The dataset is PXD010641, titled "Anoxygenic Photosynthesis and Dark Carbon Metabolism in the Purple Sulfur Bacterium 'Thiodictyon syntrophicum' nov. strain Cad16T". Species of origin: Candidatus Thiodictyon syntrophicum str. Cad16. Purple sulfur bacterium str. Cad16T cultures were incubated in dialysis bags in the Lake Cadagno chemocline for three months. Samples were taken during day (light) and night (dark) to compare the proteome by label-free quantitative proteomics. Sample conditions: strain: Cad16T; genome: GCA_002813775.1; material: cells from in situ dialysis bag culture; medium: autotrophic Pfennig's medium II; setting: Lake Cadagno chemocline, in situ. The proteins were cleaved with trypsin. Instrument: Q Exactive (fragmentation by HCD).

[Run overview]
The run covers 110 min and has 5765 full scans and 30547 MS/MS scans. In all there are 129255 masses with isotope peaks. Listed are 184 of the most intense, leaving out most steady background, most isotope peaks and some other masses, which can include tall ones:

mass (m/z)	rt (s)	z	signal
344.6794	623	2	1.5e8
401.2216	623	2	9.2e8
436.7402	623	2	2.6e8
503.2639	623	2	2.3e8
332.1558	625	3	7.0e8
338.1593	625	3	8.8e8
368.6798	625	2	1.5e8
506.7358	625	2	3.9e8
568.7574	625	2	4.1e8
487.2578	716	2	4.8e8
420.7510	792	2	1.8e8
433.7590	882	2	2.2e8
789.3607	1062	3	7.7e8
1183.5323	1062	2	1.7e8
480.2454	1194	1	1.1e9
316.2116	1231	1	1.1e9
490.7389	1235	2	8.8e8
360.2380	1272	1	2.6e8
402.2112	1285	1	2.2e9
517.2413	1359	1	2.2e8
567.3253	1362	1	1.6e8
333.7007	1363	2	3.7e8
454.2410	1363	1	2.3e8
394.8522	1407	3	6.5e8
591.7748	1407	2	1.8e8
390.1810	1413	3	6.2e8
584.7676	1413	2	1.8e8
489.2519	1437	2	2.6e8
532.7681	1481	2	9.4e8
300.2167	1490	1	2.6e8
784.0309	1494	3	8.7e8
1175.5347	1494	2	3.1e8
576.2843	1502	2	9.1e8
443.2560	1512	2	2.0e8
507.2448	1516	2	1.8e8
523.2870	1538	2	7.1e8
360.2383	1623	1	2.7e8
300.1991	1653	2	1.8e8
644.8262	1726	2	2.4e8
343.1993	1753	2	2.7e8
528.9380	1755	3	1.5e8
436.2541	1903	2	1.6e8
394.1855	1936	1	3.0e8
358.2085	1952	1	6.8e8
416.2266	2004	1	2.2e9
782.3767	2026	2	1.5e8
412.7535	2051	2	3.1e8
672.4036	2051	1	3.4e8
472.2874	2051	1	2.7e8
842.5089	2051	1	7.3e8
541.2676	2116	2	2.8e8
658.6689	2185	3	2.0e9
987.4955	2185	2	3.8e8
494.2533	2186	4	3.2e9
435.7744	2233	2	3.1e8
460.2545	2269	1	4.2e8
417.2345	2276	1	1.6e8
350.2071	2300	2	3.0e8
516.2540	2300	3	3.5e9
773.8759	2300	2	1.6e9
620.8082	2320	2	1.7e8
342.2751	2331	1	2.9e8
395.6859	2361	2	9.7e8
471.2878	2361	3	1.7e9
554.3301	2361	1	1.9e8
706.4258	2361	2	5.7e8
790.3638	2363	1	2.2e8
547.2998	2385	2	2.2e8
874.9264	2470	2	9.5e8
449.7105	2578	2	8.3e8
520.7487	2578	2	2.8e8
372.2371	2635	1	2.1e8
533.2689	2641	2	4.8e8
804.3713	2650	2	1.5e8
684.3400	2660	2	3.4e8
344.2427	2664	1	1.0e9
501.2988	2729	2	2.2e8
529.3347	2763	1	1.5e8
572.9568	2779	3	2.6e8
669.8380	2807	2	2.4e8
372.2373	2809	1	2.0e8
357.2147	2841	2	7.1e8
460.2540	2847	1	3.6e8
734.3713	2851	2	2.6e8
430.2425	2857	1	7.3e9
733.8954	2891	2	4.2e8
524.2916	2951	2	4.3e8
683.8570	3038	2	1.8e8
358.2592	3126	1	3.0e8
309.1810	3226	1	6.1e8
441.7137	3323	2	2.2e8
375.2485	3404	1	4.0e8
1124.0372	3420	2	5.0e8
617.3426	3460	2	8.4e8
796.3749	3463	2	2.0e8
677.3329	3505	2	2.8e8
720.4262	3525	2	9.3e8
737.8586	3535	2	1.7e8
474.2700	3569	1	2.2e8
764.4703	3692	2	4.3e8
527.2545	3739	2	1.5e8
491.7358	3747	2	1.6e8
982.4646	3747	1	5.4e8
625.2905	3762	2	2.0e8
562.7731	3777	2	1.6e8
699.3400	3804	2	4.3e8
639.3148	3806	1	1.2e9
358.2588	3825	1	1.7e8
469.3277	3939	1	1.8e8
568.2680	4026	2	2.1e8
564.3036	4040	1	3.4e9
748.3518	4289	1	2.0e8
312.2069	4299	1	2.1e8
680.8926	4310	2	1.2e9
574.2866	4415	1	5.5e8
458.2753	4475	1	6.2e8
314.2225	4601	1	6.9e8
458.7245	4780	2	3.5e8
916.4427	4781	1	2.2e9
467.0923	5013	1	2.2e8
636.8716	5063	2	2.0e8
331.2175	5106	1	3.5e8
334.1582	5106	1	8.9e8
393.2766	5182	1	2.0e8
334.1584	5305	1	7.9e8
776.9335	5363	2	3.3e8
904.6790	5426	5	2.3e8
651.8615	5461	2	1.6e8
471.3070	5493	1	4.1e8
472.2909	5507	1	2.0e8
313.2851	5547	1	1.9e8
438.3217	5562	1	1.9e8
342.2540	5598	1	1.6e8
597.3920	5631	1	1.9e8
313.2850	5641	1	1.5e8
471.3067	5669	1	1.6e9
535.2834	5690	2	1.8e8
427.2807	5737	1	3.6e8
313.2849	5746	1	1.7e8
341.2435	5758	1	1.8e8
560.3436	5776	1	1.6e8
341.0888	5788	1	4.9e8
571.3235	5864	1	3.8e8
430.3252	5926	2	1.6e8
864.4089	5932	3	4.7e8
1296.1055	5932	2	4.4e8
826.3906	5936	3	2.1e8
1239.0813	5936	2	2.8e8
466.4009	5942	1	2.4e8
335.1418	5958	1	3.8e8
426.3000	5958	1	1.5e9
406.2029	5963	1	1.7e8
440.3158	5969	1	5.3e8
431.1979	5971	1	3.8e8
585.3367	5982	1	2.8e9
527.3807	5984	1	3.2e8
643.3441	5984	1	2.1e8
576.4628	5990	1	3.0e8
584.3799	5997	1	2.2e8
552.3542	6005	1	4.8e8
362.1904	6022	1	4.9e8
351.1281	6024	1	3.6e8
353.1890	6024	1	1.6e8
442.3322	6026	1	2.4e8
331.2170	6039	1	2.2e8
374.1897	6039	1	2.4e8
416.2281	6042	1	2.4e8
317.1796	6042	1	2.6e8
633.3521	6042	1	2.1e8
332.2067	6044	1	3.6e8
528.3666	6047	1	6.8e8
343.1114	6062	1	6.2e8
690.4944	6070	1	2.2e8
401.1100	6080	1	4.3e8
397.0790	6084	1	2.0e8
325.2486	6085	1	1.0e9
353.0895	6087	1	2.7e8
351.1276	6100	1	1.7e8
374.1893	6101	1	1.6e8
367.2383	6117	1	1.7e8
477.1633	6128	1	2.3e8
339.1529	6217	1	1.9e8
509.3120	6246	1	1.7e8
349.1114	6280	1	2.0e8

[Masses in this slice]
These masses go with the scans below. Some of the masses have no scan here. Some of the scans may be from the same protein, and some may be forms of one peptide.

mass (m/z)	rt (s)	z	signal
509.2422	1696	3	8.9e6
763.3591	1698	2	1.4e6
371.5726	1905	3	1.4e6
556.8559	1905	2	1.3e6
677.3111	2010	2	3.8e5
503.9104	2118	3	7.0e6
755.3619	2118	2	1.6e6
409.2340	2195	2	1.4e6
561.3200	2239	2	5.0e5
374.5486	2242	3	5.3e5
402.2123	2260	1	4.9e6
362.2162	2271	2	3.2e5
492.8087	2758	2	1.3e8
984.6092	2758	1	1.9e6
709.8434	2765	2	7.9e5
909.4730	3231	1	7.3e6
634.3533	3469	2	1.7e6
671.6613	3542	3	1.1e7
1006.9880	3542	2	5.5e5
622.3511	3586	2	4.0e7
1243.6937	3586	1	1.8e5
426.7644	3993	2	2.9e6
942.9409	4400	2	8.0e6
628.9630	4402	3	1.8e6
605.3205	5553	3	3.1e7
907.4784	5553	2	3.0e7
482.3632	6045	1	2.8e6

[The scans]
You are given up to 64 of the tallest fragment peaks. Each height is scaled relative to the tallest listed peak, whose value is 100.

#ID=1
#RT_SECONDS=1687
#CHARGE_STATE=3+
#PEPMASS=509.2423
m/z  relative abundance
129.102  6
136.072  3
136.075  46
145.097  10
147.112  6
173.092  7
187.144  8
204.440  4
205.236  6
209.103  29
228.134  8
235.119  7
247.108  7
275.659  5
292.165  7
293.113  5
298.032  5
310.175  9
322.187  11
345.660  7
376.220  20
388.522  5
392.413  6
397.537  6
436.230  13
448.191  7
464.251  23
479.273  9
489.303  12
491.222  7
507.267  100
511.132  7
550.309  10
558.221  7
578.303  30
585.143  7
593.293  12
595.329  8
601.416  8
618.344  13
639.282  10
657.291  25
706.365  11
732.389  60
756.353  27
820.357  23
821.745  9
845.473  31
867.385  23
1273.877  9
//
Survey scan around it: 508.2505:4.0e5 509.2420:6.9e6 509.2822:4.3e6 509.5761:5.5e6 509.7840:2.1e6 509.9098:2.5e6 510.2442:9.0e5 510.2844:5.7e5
Proposed peptides: {"AHINAAQYEAM(ox)YK": "99%"}
Peak identities: y1-H2O 129.102 | imm. Y 136.075 | y1 147.112 | b2 209.103 | int IN 228.134 | y2-H2O 292.165 | int YE 293.113 | y2 310.175 | b3 322.187 | b4 436.230 | y4-CH4SO 464.251 | a5 479.273 | b9-NH3 2+ 491.222 | b5 507.267 | a6 550.309 | b6 578.303 | y5-CH4SO 593.293 | y5-H2O 639.282 | y5 657.291 | b7 706.365 | y6-CH4SO 756.353 | y6 820.357
Probably mixed in: ATLNELGTAK (2+, m/z 509.28): b2 173.092 | y4 376.220 | y5 489.303 | y6 618.344 | y7 732.389 | y8 845.473

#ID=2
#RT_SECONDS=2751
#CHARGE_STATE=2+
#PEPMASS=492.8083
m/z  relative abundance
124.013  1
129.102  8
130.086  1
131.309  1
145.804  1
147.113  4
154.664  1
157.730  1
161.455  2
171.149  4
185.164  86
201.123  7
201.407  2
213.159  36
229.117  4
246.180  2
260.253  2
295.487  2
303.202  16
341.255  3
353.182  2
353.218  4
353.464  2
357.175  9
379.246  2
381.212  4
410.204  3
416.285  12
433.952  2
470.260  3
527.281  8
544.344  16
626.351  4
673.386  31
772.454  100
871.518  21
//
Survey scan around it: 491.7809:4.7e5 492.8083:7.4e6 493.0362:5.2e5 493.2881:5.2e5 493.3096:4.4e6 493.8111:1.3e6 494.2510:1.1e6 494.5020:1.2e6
Proposed peptides: {"IVVEQLGVK": "99%"}
Peak identities: y1-H2O 129.102 | y1-NH3 130.086 | y1 147.113 | a2 185.164 | int VE-CO 201.123 | b2 213.159 | int VE 229.117 | y2 246.180 | y3 303.202 | int VEQ 357.175 | y4 416.285 | int VEQL 470.260 | y5 544.344 | y6 673.386 | y7 772.454 | y8 871.518

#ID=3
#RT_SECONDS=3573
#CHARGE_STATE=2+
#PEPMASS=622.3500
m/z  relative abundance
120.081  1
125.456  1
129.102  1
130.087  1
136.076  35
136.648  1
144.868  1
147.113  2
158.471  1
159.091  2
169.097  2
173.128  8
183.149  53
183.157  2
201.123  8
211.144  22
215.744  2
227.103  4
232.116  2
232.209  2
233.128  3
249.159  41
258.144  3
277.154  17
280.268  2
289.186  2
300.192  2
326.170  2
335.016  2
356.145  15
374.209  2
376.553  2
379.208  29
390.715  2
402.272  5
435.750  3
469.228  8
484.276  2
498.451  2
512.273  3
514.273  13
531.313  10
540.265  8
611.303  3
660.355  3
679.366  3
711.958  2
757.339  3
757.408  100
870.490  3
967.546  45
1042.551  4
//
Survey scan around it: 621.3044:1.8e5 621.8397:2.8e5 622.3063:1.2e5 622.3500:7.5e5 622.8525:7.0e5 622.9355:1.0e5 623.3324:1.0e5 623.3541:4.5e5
Proposed peptides: {"IYPIPEEIAAK": "99%"}
Peak identities: y1-H2O 129.102 | y1-NH3 130.087 | imm. Y 136.076 | y1 147.113 | int PI-CO 183.149 | y2-NH3 201.123 | int PI 211.144 | int PE 227.103 | a2 249.159 | b2 277.154 | y3 289.186 | int PEE 356.145 | b3 374.209 | y7 2+ 379.208 | y4 402.272 | y8 2+ 435.750 | int IPEE 469.228 | y9 2+ 484.276 | y5 531.313 | int PEEIA 540.265 | int PEEIAA 611.303 | y6 660.355 | int PIPEEI 679.366 | y7 757.408 | y8 870.490 | y9 967.546

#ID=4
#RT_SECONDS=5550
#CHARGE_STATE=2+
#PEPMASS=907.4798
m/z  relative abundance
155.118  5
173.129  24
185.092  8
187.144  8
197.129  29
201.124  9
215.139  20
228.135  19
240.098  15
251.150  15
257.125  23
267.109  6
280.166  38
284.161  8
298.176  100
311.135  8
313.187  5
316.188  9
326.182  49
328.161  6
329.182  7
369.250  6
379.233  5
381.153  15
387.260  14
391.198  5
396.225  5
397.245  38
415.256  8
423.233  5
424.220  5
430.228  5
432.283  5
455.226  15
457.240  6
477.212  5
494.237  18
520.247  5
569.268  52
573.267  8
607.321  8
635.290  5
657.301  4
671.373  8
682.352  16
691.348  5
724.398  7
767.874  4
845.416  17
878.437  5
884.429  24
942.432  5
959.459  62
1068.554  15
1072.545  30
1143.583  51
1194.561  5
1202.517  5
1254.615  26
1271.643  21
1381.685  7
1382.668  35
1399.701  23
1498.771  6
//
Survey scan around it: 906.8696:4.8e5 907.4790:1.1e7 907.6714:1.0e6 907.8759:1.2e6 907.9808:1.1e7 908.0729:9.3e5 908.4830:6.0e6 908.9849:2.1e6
Proposed peptides: {"ITTVQQAINYINEHLG": "99%"}
Peak identities: int TV-CO 173.129 | a2 187.144 | b2-H2O 197.129 | int TV 201.124 | b2 215.139 | int VQ 228.135 | int HL 251.150 | int QQ 257.125 | int EH 267.109 | b3-H2O 298.176 | int QAI 313.187 | b3 316.188 | y3 326.182 | int QQA 328.161 | int TVQ 329.182 | int NEH 381.153 | a4 387.260 | int INY 391.198 | b4-H2O 397.245 | b4 415.256 | int TTVQ 430.228 | y4 455.226 | int TVQQ 457.240 | int INEH 494.237 | y5 569.268 | b6 671.373 | y6 682.352 | y12-H2O 2+ 691.348 | b7-H2O 724.398 | y7 845.416 | y8-NH3 942.432 | y8 959.459 | y9 1072.545 | y10 1143.583 | y11-NH3 1254.615 | y11 1271.643 | y12-H2O 1381.685 | y12-NH3 1382.668 | y12 1399.701 | y13 1498.771

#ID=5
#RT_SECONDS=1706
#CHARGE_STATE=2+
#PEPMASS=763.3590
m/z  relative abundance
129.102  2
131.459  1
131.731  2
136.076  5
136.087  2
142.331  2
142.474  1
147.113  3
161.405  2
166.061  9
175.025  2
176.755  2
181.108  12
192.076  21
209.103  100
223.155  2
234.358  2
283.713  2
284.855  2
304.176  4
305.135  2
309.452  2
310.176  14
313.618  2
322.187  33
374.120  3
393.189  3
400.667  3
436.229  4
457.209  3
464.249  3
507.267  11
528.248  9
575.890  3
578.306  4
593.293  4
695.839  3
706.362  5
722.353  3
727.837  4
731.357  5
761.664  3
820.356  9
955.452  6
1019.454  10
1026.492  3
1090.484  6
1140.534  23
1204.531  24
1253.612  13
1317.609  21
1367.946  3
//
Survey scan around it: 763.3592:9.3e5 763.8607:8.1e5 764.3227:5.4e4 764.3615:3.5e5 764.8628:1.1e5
Same neutral mass as scan 1, in a different charge state and at about the same time. Shared peaks include scan 1's b3, b4, b5, b6, b7, y1, y2 and y6.
Proposed peptides: {"AHINAAQYEAM(ox)YK": "99%"}
Peak identities: y1-H2O 129.102 | imm. Y 136.076 | y1 147.113 | a2 181.108 | b2 209.103 | b3-H2O 304.176 | y2 310.176 | b3 322.187 | b4 436.229 | y3 457.209 | y4-CH4SO 464.249 | b5 507.267 | y4 528.248 | b6 578.306 | y5-CH4SO 593.293 | y12-CH4SO 2+ 695.839 | b7 706.362 | y12 2+ 727.837 | precursor-CH4SO 2+ 731.357 | y6 820.356 | y8-CH4SO 955.452 | y8 1019.454 | y9-CH4SO 1026.492 | y9 1090.484 | y10-CH4SO 1140.534 | y10 1204.531 | y11-CH4SO 1253.612 | y11 1317.609

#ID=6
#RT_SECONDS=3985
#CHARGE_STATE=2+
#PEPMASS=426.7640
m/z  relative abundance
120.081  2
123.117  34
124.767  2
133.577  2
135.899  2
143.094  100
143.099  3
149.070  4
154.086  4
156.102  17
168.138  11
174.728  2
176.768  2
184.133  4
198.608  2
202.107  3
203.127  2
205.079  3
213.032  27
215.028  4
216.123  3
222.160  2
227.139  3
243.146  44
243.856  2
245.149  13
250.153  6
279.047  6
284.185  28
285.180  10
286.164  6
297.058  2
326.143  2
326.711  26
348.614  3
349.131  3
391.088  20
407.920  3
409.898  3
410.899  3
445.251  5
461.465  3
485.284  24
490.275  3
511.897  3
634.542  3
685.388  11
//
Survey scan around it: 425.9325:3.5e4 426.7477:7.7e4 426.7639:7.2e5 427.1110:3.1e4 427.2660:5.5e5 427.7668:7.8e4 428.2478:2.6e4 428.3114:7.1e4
Proposed peptides: unidentified

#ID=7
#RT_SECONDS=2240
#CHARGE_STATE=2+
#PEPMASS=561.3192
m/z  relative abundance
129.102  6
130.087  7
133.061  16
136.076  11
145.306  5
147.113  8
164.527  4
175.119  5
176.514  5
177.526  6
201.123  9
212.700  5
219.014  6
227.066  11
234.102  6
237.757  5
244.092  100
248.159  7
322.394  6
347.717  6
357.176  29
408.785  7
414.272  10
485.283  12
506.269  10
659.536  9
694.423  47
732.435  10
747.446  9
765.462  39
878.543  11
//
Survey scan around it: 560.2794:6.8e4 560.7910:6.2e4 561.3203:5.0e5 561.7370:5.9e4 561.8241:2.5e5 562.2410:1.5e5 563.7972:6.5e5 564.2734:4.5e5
Proposed peptides: {"DQLAPSHLLK": "90%"}
Peak identities: y1-H2O 129.102 | y1-NH3 130.087 | y1 147.113 | b2-NH3 227.066 | b2 244.092 | y6 2+ 347.717 | b3 357.176 | y6 694.423 | y7-H2O 747.446 | y7 765.462 | y8 878.543

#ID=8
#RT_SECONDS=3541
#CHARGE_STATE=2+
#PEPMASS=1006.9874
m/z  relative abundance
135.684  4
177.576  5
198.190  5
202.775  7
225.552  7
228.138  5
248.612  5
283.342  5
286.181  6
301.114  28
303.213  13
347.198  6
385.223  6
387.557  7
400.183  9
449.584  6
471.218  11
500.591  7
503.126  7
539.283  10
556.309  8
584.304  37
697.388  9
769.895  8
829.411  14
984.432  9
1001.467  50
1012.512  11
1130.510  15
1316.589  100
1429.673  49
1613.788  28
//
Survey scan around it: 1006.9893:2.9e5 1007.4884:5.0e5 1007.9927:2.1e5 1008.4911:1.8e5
Proposed peptides: {"GDQVALIWEGDNPAEDRK": "99%"}
Peak identities: b3 301.114 | y2 303.213 | b4 400.183 | b5 471.218 | a6 556.309 | b6 584.304 | b7 697.388 | y7 829.411 | y9-NH3 984.432 | y9 1001.467 | b9 1012.512 | y10 1130.510 | y11 1316.589 | y12 1429.673 | y14 1613.788

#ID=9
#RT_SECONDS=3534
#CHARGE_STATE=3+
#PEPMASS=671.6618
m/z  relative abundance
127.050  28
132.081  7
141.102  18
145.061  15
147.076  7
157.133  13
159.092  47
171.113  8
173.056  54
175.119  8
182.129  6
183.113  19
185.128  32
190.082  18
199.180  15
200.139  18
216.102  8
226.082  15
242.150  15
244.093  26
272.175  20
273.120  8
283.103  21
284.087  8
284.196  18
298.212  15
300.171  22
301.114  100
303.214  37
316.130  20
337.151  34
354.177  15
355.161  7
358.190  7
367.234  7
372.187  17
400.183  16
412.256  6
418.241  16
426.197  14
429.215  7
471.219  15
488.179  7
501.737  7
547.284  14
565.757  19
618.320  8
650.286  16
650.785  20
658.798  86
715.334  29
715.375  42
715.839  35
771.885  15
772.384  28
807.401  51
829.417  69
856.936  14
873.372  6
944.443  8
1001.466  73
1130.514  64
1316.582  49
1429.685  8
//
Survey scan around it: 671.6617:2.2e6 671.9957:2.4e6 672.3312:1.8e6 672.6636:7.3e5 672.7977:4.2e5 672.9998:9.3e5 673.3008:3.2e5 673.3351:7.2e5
The same neutral mass as scan 8, in a different charge state and at about the same time. The peaks in common include that scan's b3, b4, b5, y2, y7, y9, y10 and y11.
Proposed peptides: {"GDQVALIWEGDNPAEDRK": "99%"}
Peak identities: a2 145.061 | int AL-CO 157.133 | imm. W 159.092 | int VA 171.113 | b2 173.056 | int AL 185.128 | int DQ 244.093 | int IW-CO 272.175 | a3 273.120 | b3-H2O 283.103 | b3-NH3 284.087 | int VAL 284.196 | int ALI 298.212 | int IW 300.171 | b3 301.114 | y2 303.214 | int WE 316.130 | y6 2+ 358.190 | a4 372.187 | b4 400.183 | int QVAL 412.256 | y3 418.241 | int IWE 429.215 | b5 471.219 | int WEGD 488.179 | y4 547.284 | y10 2+ 565.757 | y5 618.320 | y11-NH3 2+ 650.286 | y11-NH3 2+ isotope 650.785 | y11 2+ 658.798 | y12 2+ 715.334 | y6 715.375 | y12 2+ isotope 715.839 | y13 2+ 771.885 | y13 2+ isotope 772.384 | y14 2+ 807.401 | y7 829.417 | y15 2+ 856.936 | y8 944.443 | y9 1001.466 | y10 1130.514 | y11 1316.582

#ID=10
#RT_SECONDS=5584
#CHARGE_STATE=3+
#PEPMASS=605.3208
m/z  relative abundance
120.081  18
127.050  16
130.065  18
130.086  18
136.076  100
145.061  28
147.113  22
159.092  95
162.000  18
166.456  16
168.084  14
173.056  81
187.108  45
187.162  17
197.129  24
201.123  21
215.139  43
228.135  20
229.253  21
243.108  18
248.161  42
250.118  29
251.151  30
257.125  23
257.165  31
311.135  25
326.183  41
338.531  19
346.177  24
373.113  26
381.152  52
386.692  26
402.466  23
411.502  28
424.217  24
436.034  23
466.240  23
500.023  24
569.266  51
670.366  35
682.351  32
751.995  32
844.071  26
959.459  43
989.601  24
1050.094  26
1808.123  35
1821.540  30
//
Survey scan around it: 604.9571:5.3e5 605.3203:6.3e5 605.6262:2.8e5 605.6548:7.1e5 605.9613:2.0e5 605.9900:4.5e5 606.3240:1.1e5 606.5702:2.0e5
The same neutral mass as scan 4, in a different charge state. The peaks in common include that scan's b2, y3, y5, y6 and y8.
Proposed peptides: {"ITTVQQAINYINEHLG": "90%"}
Peak identities: imm. Y 136.076 | b2-H2O 197.129 | b2 215.139 | y3 326.183 | int NEH 381.152 | y5 569.266 | y6 682.351 | y8 959.459

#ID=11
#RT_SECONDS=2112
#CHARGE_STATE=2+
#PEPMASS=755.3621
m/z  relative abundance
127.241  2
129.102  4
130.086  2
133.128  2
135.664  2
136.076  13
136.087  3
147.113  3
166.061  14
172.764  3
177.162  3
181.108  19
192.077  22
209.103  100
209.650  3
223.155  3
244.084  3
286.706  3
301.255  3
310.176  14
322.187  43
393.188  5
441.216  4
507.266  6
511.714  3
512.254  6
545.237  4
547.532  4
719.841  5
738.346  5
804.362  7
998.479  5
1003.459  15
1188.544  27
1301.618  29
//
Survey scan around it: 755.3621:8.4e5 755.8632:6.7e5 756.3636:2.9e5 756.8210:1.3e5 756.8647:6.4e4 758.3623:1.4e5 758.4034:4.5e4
Relative to scan 5, the neutral mass is about 15.99 Da lighter. Recurring here: scan 5's b2, b3, b5, y1 and y2. Moved by the same mass: that scan's y3 to 441.216, y4 to 512.254, y6 to 804.362, y8 to 1003.459, y10 to 1188.544.
Proposed peptides: {"AHINAAQYEAMYK": "99%"}
Peak identities: y1-H2O 129.102 | y1-NH3 130.086 | imm. Y 136.076 | y1 147.113 | a2 181.108 | b2 209.103 | y2 310.176 | b3 322.187 | y3 441.216 | b5 507.266 | y4 512.254 | y12 2+ 719.841 | y6 804.362 | y8 1003.459 | y10 1188.544 | y11 1301.618

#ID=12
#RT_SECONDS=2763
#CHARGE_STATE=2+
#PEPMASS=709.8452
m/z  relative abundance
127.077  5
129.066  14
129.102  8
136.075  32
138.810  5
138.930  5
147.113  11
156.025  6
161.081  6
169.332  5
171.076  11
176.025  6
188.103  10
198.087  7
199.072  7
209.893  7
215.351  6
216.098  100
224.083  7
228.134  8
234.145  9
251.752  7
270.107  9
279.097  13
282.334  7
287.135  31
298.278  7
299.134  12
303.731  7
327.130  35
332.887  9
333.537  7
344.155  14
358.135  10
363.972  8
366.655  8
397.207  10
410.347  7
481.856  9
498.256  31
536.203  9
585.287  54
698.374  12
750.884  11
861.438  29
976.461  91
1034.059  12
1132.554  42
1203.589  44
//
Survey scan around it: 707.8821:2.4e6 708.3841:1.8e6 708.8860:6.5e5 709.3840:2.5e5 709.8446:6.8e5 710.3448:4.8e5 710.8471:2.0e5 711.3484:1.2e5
Proposed peptides: {"TNAGVDYISTYSK": "99%"}
Peak identities: int AG 129.066 | y1-H2O 129.102 | imm. Y 136.075 | y1 147.113 | a2 188.103 | b2-H2O 198.087 | b2-NH3 199.072 | b2 216.098 | int AGV 228.134 | y2 234.145 | b3-NH3 270.107 | int DY 279.097 | b3 287.135 | b4-NH3 327.130 | b4 344.155 | y3 397.207 | y4 498.256 | y5 585.287 | y6 698.374 | y7 861.438 | y8 976.461 | y10 1132.554 | y11 1203.589

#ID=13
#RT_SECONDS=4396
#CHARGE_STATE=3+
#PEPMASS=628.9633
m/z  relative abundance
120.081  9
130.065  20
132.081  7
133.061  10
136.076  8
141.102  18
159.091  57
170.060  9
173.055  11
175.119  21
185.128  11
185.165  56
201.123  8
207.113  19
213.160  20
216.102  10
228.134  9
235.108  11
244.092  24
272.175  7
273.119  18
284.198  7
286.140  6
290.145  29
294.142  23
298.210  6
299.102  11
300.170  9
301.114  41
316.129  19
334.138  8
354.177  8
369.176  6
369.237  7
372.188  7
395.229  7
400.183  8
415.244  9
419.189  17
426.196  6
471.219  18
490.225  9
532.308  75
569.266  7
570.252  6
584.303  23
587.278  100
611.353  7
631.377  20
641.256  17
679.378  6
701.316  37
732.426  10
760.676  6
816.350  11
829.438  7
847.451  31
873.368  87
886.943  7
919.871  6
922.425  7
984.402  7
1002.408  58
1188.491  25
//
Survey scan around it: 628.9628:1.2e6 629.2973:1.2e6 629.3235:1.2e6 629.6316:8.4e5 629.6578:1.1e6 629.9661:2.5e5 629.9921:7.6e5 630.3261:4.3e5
Compared with scan 8, the neutral mass is about 128.09 Da lighter. The peaks in common include scan 8's b3, b4, b5 and b6. Shifted by that mass: scan 8's y2 to 175.119 (y1 here), y7 to 701.316 (y6 here), y9 to 873.368 (y8 here), y10 to 1002.408 (y9 here), y11 to 1188.491 (y10 here).
Proposed peptides: {"GDQVALIWEGDNPAEDR": "99%"}
Peak identities: imm. W 159.091 | b2 173.055 | y1 175.119 | int AL 185.128 | int QV 228.134 | int DQ 244.092 | int IW-CO 272.175 | a3 273.119 | int VAL 284.198 | y2 290.145 | y5 2+ 294.142 | int ALI 298.210 | int IW 300.170 | b3 301.114 | int WE 316.129 | a4 372.188 | b4 400.183 | y3 419.189 | b5 471.219 | y4 490.225 | y5-H2O 569.266 | y5-NH3 570.252 | b6 584.303 | y5 587.278 | b7-H2O 679.378 | y6 701.316 | y7 816.350 | y8 873.368 | y9-H2O 984.402 | y9 1002.408 | y10 1188.491

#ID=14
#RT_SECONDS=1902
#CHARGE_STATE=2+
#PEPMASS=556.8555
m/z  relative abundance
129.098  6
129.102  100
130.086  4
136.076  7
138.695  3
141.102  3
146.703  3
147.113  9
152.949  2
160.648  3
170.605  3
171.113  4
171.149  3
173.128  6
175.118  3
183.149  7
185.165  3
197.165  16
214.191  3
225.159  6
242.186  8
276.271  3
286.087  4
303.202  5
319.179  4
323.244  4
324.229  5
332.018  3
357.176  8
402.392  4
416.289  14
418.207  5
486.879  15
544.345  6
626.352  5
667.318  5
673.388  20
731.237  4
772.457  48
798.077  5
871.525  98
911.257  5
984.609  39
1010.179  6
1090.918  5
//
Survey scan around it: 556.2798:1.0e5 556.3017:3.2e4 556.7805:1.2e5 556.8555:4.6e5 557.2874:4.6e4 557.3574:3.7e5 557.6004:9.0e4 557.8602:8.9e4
Relative to scan 2, the neutral mass is about 128.09 Da heavier. Recurring here: that scan's y1, y3, y4, y5, y6, y7 and y8.
Proposed peptides: {"KIVVEQLGVK": "99%"}
Peak identities: y1-H2O 129.102 | y1-NH3 130.086 | y1 147.113 | int LG 171.113 | a2 214.191 | b2-NH3 225.159 | b2 242.186 | y3 303.202 | b3-H2O 323.244 | b3-NH3 324.229 | int VEQ 357.176 | y4 416.289 | y5 544.345 | y6 673.388 | y7 772.457 | y8 871.525 | y9 984.609

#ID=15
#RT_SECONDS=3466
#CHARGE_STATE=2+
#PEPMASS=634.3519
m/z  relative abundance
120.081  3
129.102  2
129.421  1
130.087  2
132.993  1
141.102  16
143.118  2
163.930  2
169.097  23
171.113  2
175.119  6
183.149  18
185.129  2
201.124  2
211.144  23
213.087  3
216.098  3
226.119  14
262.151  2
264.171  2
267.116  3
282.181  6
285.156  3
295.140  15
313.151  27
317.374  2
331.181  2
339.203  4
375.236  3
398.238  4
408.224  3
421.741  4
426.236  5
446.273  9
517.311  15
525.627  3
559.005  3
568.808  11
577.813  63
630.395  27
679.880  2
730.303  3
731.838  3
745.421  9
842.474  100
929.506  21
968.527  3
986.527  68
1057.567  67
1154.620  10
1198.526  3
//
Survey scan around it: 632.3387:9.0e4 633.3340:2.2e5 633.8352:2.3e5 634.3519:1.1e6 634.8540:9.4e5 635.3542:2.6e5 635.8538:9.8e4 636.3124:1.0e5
Proposed peptides: {"LPAGSPDLAALSR": "99%"}
Peak identities: int PA-CO 141.102 | int PA 169.097 | y1 175.119 | a2 183.149 | int LA 185.129 | int LS 201.124 | b2 211.144 | int PD 213.087 | int AGS 216.098 | int PAG 226.119 | y2 262.151 | b3-H2O 264.171 | b3 282.181 | int PAGS 313.151 | b4 339.203 | y3 375.236 | a5 398.238 | b5-H2O 408.224 | y8 2+ 421.741 | b5 426.236 | y4 446.273 | y5 517.311 | y12-H2O 2+ 568.808 | y12 2+ 577.813 | y6 630.395 | y7 745.421 | y8 842.474 | y9 929.506 | y10 986.527 | y11 1057.567 | y12 1154.620

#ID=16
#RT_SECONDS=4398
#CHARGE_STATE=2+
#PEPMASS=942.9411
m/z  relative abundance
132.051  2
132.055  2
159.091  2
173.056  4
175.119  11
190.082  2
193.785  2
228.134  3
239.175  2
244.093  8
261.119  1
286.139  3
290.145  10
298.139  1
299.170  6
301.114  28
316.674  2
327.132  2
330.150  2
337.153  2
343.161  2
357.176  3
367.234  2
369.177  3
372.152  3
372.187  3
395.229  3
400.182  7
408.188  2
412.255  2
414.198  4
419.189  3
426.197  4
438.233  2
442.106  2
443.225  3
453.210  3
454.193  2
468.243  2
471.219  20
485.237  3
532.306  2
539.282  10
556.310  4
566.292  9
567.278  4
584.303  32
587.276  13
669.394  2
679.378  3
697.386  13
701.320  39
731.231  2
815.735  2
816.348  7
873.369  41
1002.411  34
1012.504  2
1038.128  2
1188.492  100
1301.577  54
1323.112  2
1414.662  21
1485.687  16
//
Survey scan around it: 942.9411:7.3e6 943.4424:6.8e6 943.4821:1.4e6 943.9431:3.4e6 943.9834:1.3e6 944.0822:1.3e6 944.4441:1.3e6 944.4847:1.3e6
The same neutral mass as scan 13, in a different charge state and at about the same time. The peaks in common include scan 13's y2, y3, y5, y6, y7, y8, y9 and y10.
Proposed peptides: {"GDQVALIWEGDNPAEDR": "99%"}
Peak identities: imm. W 159.091 | b2 173.056 | y1 175.119 | int QV 228.134 | int DQ 244.093 | y2 290.145 | int PAE 298.139 | int QVA 299.170 | b3 301.114 | int DNP 327.132 | int DQV 343.161 | a4 372.187 | b4 400.182 | int QVAL 412.255 | int DQVA 414.198 | y3 419.189 | a5 443.225 | b5-H2O 453.210 | b5-NH3 454.193 | b5 471.219 | a6 556.310 | b6-H2O 566.292 | b6-NH3 567.278 | b6 584.303 | y5 587.276 | a7 669.394 | b7-H2O 679.378 | b7 697.386 | y6 701.320 | y7 816.348 | y8 873.369 | y9 1002.411 | b9 1012.504 | y10 1188.492 | y11 1301.577 | y12 1414.662 | y13 1485.687

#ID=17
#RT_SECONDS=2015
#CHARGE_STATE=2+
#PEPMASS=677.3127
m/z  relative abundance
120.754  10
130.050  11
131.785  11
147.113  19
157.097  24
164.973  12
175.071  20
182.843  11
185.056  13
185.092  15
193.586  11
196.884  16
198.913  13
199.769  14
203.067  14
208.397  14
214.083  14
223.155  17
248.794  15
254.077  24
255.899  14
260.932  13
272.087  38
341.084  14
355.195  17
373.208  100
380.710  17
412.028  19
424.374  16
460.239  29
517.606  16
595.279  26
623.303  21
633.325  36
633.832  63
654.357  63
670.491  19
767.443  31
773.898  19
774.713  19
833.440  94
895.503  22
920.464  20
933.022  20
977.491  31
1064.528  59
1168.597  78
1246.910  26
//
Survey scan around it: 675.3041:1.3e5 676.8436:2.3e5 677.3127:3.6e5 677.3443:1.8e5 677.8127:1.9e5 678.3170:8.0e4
Proposed peptides: unassigned

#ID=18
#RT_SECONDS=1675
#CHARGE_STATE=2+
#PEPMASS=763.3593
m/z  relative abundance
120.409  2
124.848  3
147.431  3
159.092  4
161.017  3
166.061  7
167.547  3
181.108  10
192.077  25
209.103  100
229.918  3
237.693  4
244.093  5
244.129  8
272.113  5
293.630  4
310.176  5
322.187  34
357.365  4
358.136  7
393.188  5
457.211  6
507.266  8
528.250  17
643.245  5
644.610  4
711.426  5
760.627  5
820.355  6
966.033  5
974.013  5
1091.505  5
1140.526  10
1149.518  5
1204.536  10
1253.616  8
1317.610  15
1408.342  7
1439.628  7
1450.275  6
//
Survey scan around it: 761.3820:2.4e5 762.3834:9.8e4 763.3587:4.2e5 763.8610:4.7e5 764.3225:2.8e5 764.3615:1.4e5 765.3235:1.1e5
The same precursor as scan 5. Recurring here: that scan's b3, b5, y2, y3, y4, y6, y10 and y11.
Proposed peptides: {"AHINAAQYEAM(ox)YK": "99%"}
Peak identities: a2 181.108 | b2 209.103 | y2 310.176 | b3 322.187 | y3 457.211 | b5 507.266 | y4 528.250 | y6 820.355 | y10-CH4SO 1140.526 | y10 1204.536 | y11-CH4SO 1253.616 | y11 1317.610

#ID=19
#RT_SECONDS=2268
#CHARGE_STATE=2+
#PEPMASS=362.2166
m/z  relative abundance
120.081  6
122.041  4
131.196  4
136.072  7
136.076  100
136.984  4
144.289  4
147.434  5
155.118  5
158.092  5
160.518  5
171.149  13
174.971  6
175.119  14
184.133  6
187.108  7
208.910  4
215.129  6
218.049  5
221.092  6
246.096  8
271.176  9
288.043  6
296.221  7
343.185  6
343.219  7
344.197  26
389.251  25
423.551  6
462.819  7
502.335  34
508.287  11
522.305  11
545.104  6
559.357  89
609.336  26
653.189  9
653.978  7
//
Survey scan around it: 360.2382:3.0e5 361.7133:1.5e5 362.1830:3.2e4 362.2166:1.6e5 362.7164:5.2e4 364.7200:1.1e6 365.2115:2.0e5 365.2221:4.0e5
Proposed peptides: no peptide assigned

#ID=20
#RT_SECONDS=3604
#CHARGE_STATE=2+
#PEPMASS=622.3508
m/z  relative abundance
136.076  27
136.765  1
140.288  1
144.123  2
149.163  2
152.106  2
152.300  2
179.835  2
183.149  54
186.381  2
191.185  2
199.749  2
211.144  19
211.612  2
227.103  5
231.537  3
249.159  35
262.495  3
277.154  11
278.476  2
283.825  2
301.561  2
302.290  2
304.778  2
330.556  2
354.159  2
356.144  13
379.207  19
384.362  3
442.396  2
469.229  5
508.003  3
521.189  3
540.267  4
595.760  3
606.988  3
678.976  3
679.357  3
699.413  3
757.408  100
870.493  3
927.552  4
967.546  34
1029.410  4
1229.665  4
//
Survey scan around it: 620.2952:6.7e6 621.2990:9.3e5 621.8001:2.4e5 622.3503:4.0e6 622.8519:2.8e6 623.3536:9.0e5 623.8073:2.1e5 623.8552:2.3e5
The same precursor as scan 3. The peaks in common include scan 3's b2, y7, y7 2+, y8 and y9.
Proposed peptides: {"IYPIPEEIAAK": "90%"}
Peak identities: imm. Y 136.076 | int PI-CO 183.149 | int PI 211.144 | int PE 227.103 | a2 249.159 | b2 277.154 | int PEE 356.144 | y7 2+ 379.207 | int IPEE 469.229 | int PEEIA 540.267 | y7 757.408 | y8 870.493 | y9 967.546

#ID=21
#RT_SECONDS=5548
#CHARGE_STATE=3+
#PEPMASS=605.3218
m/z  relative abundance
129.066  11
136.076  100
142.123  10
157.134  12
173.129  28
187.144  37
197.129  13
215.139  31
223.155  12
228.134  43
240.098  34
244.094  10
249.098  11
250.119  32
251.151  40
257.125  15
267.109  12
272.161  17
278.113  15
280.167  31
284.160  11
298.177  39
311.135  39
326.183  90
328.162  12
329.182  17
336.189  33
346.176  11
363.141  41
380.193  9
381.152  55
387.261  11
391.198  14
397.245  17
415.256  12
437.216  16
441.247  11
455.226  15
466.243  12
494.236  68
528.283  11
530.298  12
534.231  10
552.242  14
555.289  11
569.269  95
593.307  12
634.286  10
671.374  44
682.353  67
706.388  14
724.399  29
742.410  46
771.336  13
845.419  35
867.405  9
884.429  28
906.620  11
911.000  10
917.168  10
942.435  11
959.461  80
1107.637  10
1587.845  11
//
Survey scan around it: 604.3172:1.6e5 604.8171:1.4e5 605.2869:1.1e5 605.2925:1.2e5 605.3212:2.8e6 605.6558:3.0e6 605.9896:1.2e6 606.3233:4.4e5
The same neutral mass as scan 4, at another charge and at about the same time. Recurring here: scan 4's b4, b6, y3, y4, y5, y6, y7 and y8.
Proposed peptides: {"ITTVQQAINYINEHLG": "99%"}
Peak identities: imm. Y 136.076 | a2 187.144 | b2-H2O 197.129 | b2 215.139 | int HL-CO 223.155 | int VQ 228.134 | int NE 244.094 | int EH-H2O 249.098 | int NY-CO 250.119 | int HL 251.151 | int QQ 257.125 | int EH 267.109 | int NY 278.113 | b3-H2O 298.177 | y3 326.183 | int QQA 328.162 | int TVQ 329.182 | int NEH-H2O 363.141 | int EHL 380.193 | int NEH 381.152 | a4 387.261 | int INY 391.198 | b4-H2O 397.245 | b4 415.256 | y4-H2O 437.216 | int QQAI 441.247 | y4 455.226 | int INEH 494.236 | y5-NH3 552.242 | y5 569.269 | b6 671.374 | y6 682.353 | b7-H2O 724.399 | b7 742.410 | y7 845.419 | y8-NH3 942.435 | y8 959.461

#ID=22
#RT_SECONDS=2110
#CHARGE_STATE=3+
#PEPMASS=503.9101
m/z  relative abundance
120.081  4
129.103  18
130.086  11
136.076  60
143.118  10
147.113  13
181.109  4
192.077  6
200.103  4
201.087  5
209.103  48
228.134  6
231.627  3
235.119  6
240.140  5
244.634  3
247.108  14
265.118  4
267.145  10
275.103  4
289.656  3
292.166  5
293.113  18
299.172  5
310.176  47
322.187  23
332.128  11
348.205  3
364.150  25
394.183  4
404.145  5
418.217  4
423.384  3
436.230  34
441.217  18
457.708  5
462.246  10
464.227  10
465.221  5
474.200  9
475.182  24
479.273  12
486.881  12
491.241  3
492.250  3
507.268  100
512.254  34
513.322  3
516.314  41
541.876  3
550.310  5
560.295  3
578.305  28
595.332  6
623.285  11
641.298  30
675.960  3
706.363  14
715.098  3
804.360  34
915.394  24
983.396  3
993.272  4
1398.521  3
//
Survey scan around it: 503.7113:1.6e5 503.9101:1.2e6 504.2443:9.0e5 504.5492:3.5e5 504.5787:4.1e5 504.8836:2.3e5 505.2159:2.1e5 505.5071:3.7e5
Same neutral mass as scan 11, in a different charge state and at about the same time. Shared peaks include scan 11's b2, b3, b5, y1, y2, y3, y4 and y6.
Proposed peptides: {"AHINAAQYEAMYK": "99%"}
Peak identities: y1-H2O 129.103 | y1-NH3 130.086 | imm. Y 136.076 | y1 147.113 | a2 181.109 | int AQ 200.103 | int EA 201.087 | b2 209.103 | int IN 228.134 | int YE-CO 265.118 | int YE-H2O 275.103 | b6 2+ 289.656 | y2-H2O 292.166 | int YE 293.113 | int INA 299.172 | y2 310.176 | b3 322.187 | int EAM 332.128 | int YEA 364.150 | b4-H2O 418.217 | b4 436.230 | y3 441.217 | y7-H2O 2+ 457.708 | a5 479.273 | b5 507.268 | y4 512.254 | a6 550.310 | b6-H2O 560.295 | b6 578.305 | y5-H2O 623.285 | y5 641.298 | b7 706.363 | y6 804.360 | y7-NH3 915.394

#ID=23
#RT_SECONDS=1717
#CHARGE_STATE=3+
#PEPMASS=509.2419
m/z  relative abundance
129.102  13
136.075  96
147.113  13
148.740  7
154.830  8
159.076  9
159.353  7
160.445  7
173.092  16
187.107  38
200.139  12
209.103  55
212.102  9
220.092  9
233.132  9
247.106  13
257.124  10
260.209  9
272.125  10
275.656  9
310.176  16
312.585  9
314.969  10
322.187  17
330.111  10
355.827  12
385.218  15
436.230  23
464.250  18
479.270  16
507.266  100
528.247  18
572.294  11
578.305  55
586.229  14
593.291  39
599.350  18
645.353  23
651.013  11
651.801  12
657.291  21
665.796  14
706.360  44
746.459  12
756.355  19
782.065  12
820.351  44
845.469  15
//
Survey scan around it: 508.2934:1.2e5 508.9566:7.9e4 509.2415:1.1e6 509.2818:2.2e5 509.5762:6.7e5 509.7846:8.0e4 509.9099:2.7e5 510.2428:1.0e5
The same neutral mass as scan 18, in a different charge state. Recurring here: scan 18's b2, b3, b5, y2, y4 and y6.
Proposed peptides: {"AHINAAQYEAM(ox)YK": "99%"}
Peak identities: y1-H2O 129.102 | imm. Y 136.075 | y1 147.113 | b2 209.103 | int NAA 257.124 | y2 310.176 | b3 322.187 | b4 436.230 | y4-CH4SO 464.250 | a5 479.270 | b5 507.266 | y4 528.247 | b6 578.305 | y5-CH4SO 593.291 | y5 657.291 | b7 706.360 | y6-CH4SO 756.355 | y6 820.351

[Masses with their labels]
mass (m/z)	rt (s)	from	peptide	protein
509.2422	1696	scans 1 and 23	AHINAAQYEAM(ox)YK	acsA
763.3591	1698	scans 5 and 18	AHINAAQYEAM(ox)YK	acsA
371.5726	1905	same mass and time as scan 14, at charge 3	KIVVEQLGVK	acpP
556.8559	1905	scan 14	KIVVEQLGVK	acpP
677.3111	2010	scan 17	not assigned	-
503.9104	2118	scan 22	AHINAAQYEAMYK	acsA
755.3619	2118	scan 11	AHINAAQYEAMYK	acsA
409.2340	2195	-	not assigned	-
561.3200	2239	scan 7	DQLAPSHLLK	20S proteasome subunit A/B (A0A2K8UAW0)
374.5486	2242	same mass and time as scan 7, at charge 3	DQLAPSHLLK	20S proteasome subunit A/B (A0A2K8UAW0)
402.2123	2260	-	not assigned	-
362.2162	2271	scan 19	not assigned	-
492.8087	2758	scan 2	IVVEQLGVK	acpP
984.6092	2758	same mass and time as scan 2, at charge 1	IVVEQLGVK	acpP
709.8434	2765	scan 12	TNAGVDYISTYSK	20S proteasome subunit A/B (A0A2K8UAW0)
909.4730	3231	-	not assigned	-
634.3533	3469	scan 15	LPAGSPDLAALSR	20S proteasome subunit A/B (A0A2K8UAW0)
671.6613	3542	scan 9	GDQVALIWEGDNPAEDRK	acsA
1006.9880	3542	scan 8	GDQVALIWEGDNPAEDRK	acsA
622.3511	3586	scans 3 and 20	IYPIPEEIAAK	acsA
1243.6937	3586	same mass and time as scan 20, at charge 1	IYPIPEEIAAK	acsA
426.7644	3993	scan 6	not assigned	-
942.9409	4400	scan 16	GDQVALIWEGDNPAEDR	acsA
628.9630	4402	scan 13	GDQVALIWEGDNPAEDR	acsA
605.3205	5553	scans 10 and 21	ITTVQQAINYINEHLG	acpP
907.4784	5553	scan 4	ITTVQQAINYINEHLG	acpP
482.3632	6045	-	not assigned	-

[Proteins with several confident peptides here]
- Scans 1, 3, 5, 8, 9, 11, 13, 16, 18, 20, 22 and 23: 4 peptides of Acetyl-coenzyme A synthetase (acsA, A0A2K8UFN0, Candidatus Thiodictyon). These scans cover residues 6-29 and 91-108 of its 648 residues.
- Scans 2, 4, 10, 14 and 21: 3 peptides of Acyl carrier protein (acpP, A0A2K8U9S2, Candidatus Thiodictyon). These scans cover residues 10-19 and 63-78 of its 78 residues.
- Scans 7, 12 and 15: 3 peptides of 20S proteasome subunit A/B (THSYN_18295, A0A2K8UAW0, Candidatus Thiodictyon). These scans cover residues 21-33 and 212-234 of its 259 residues.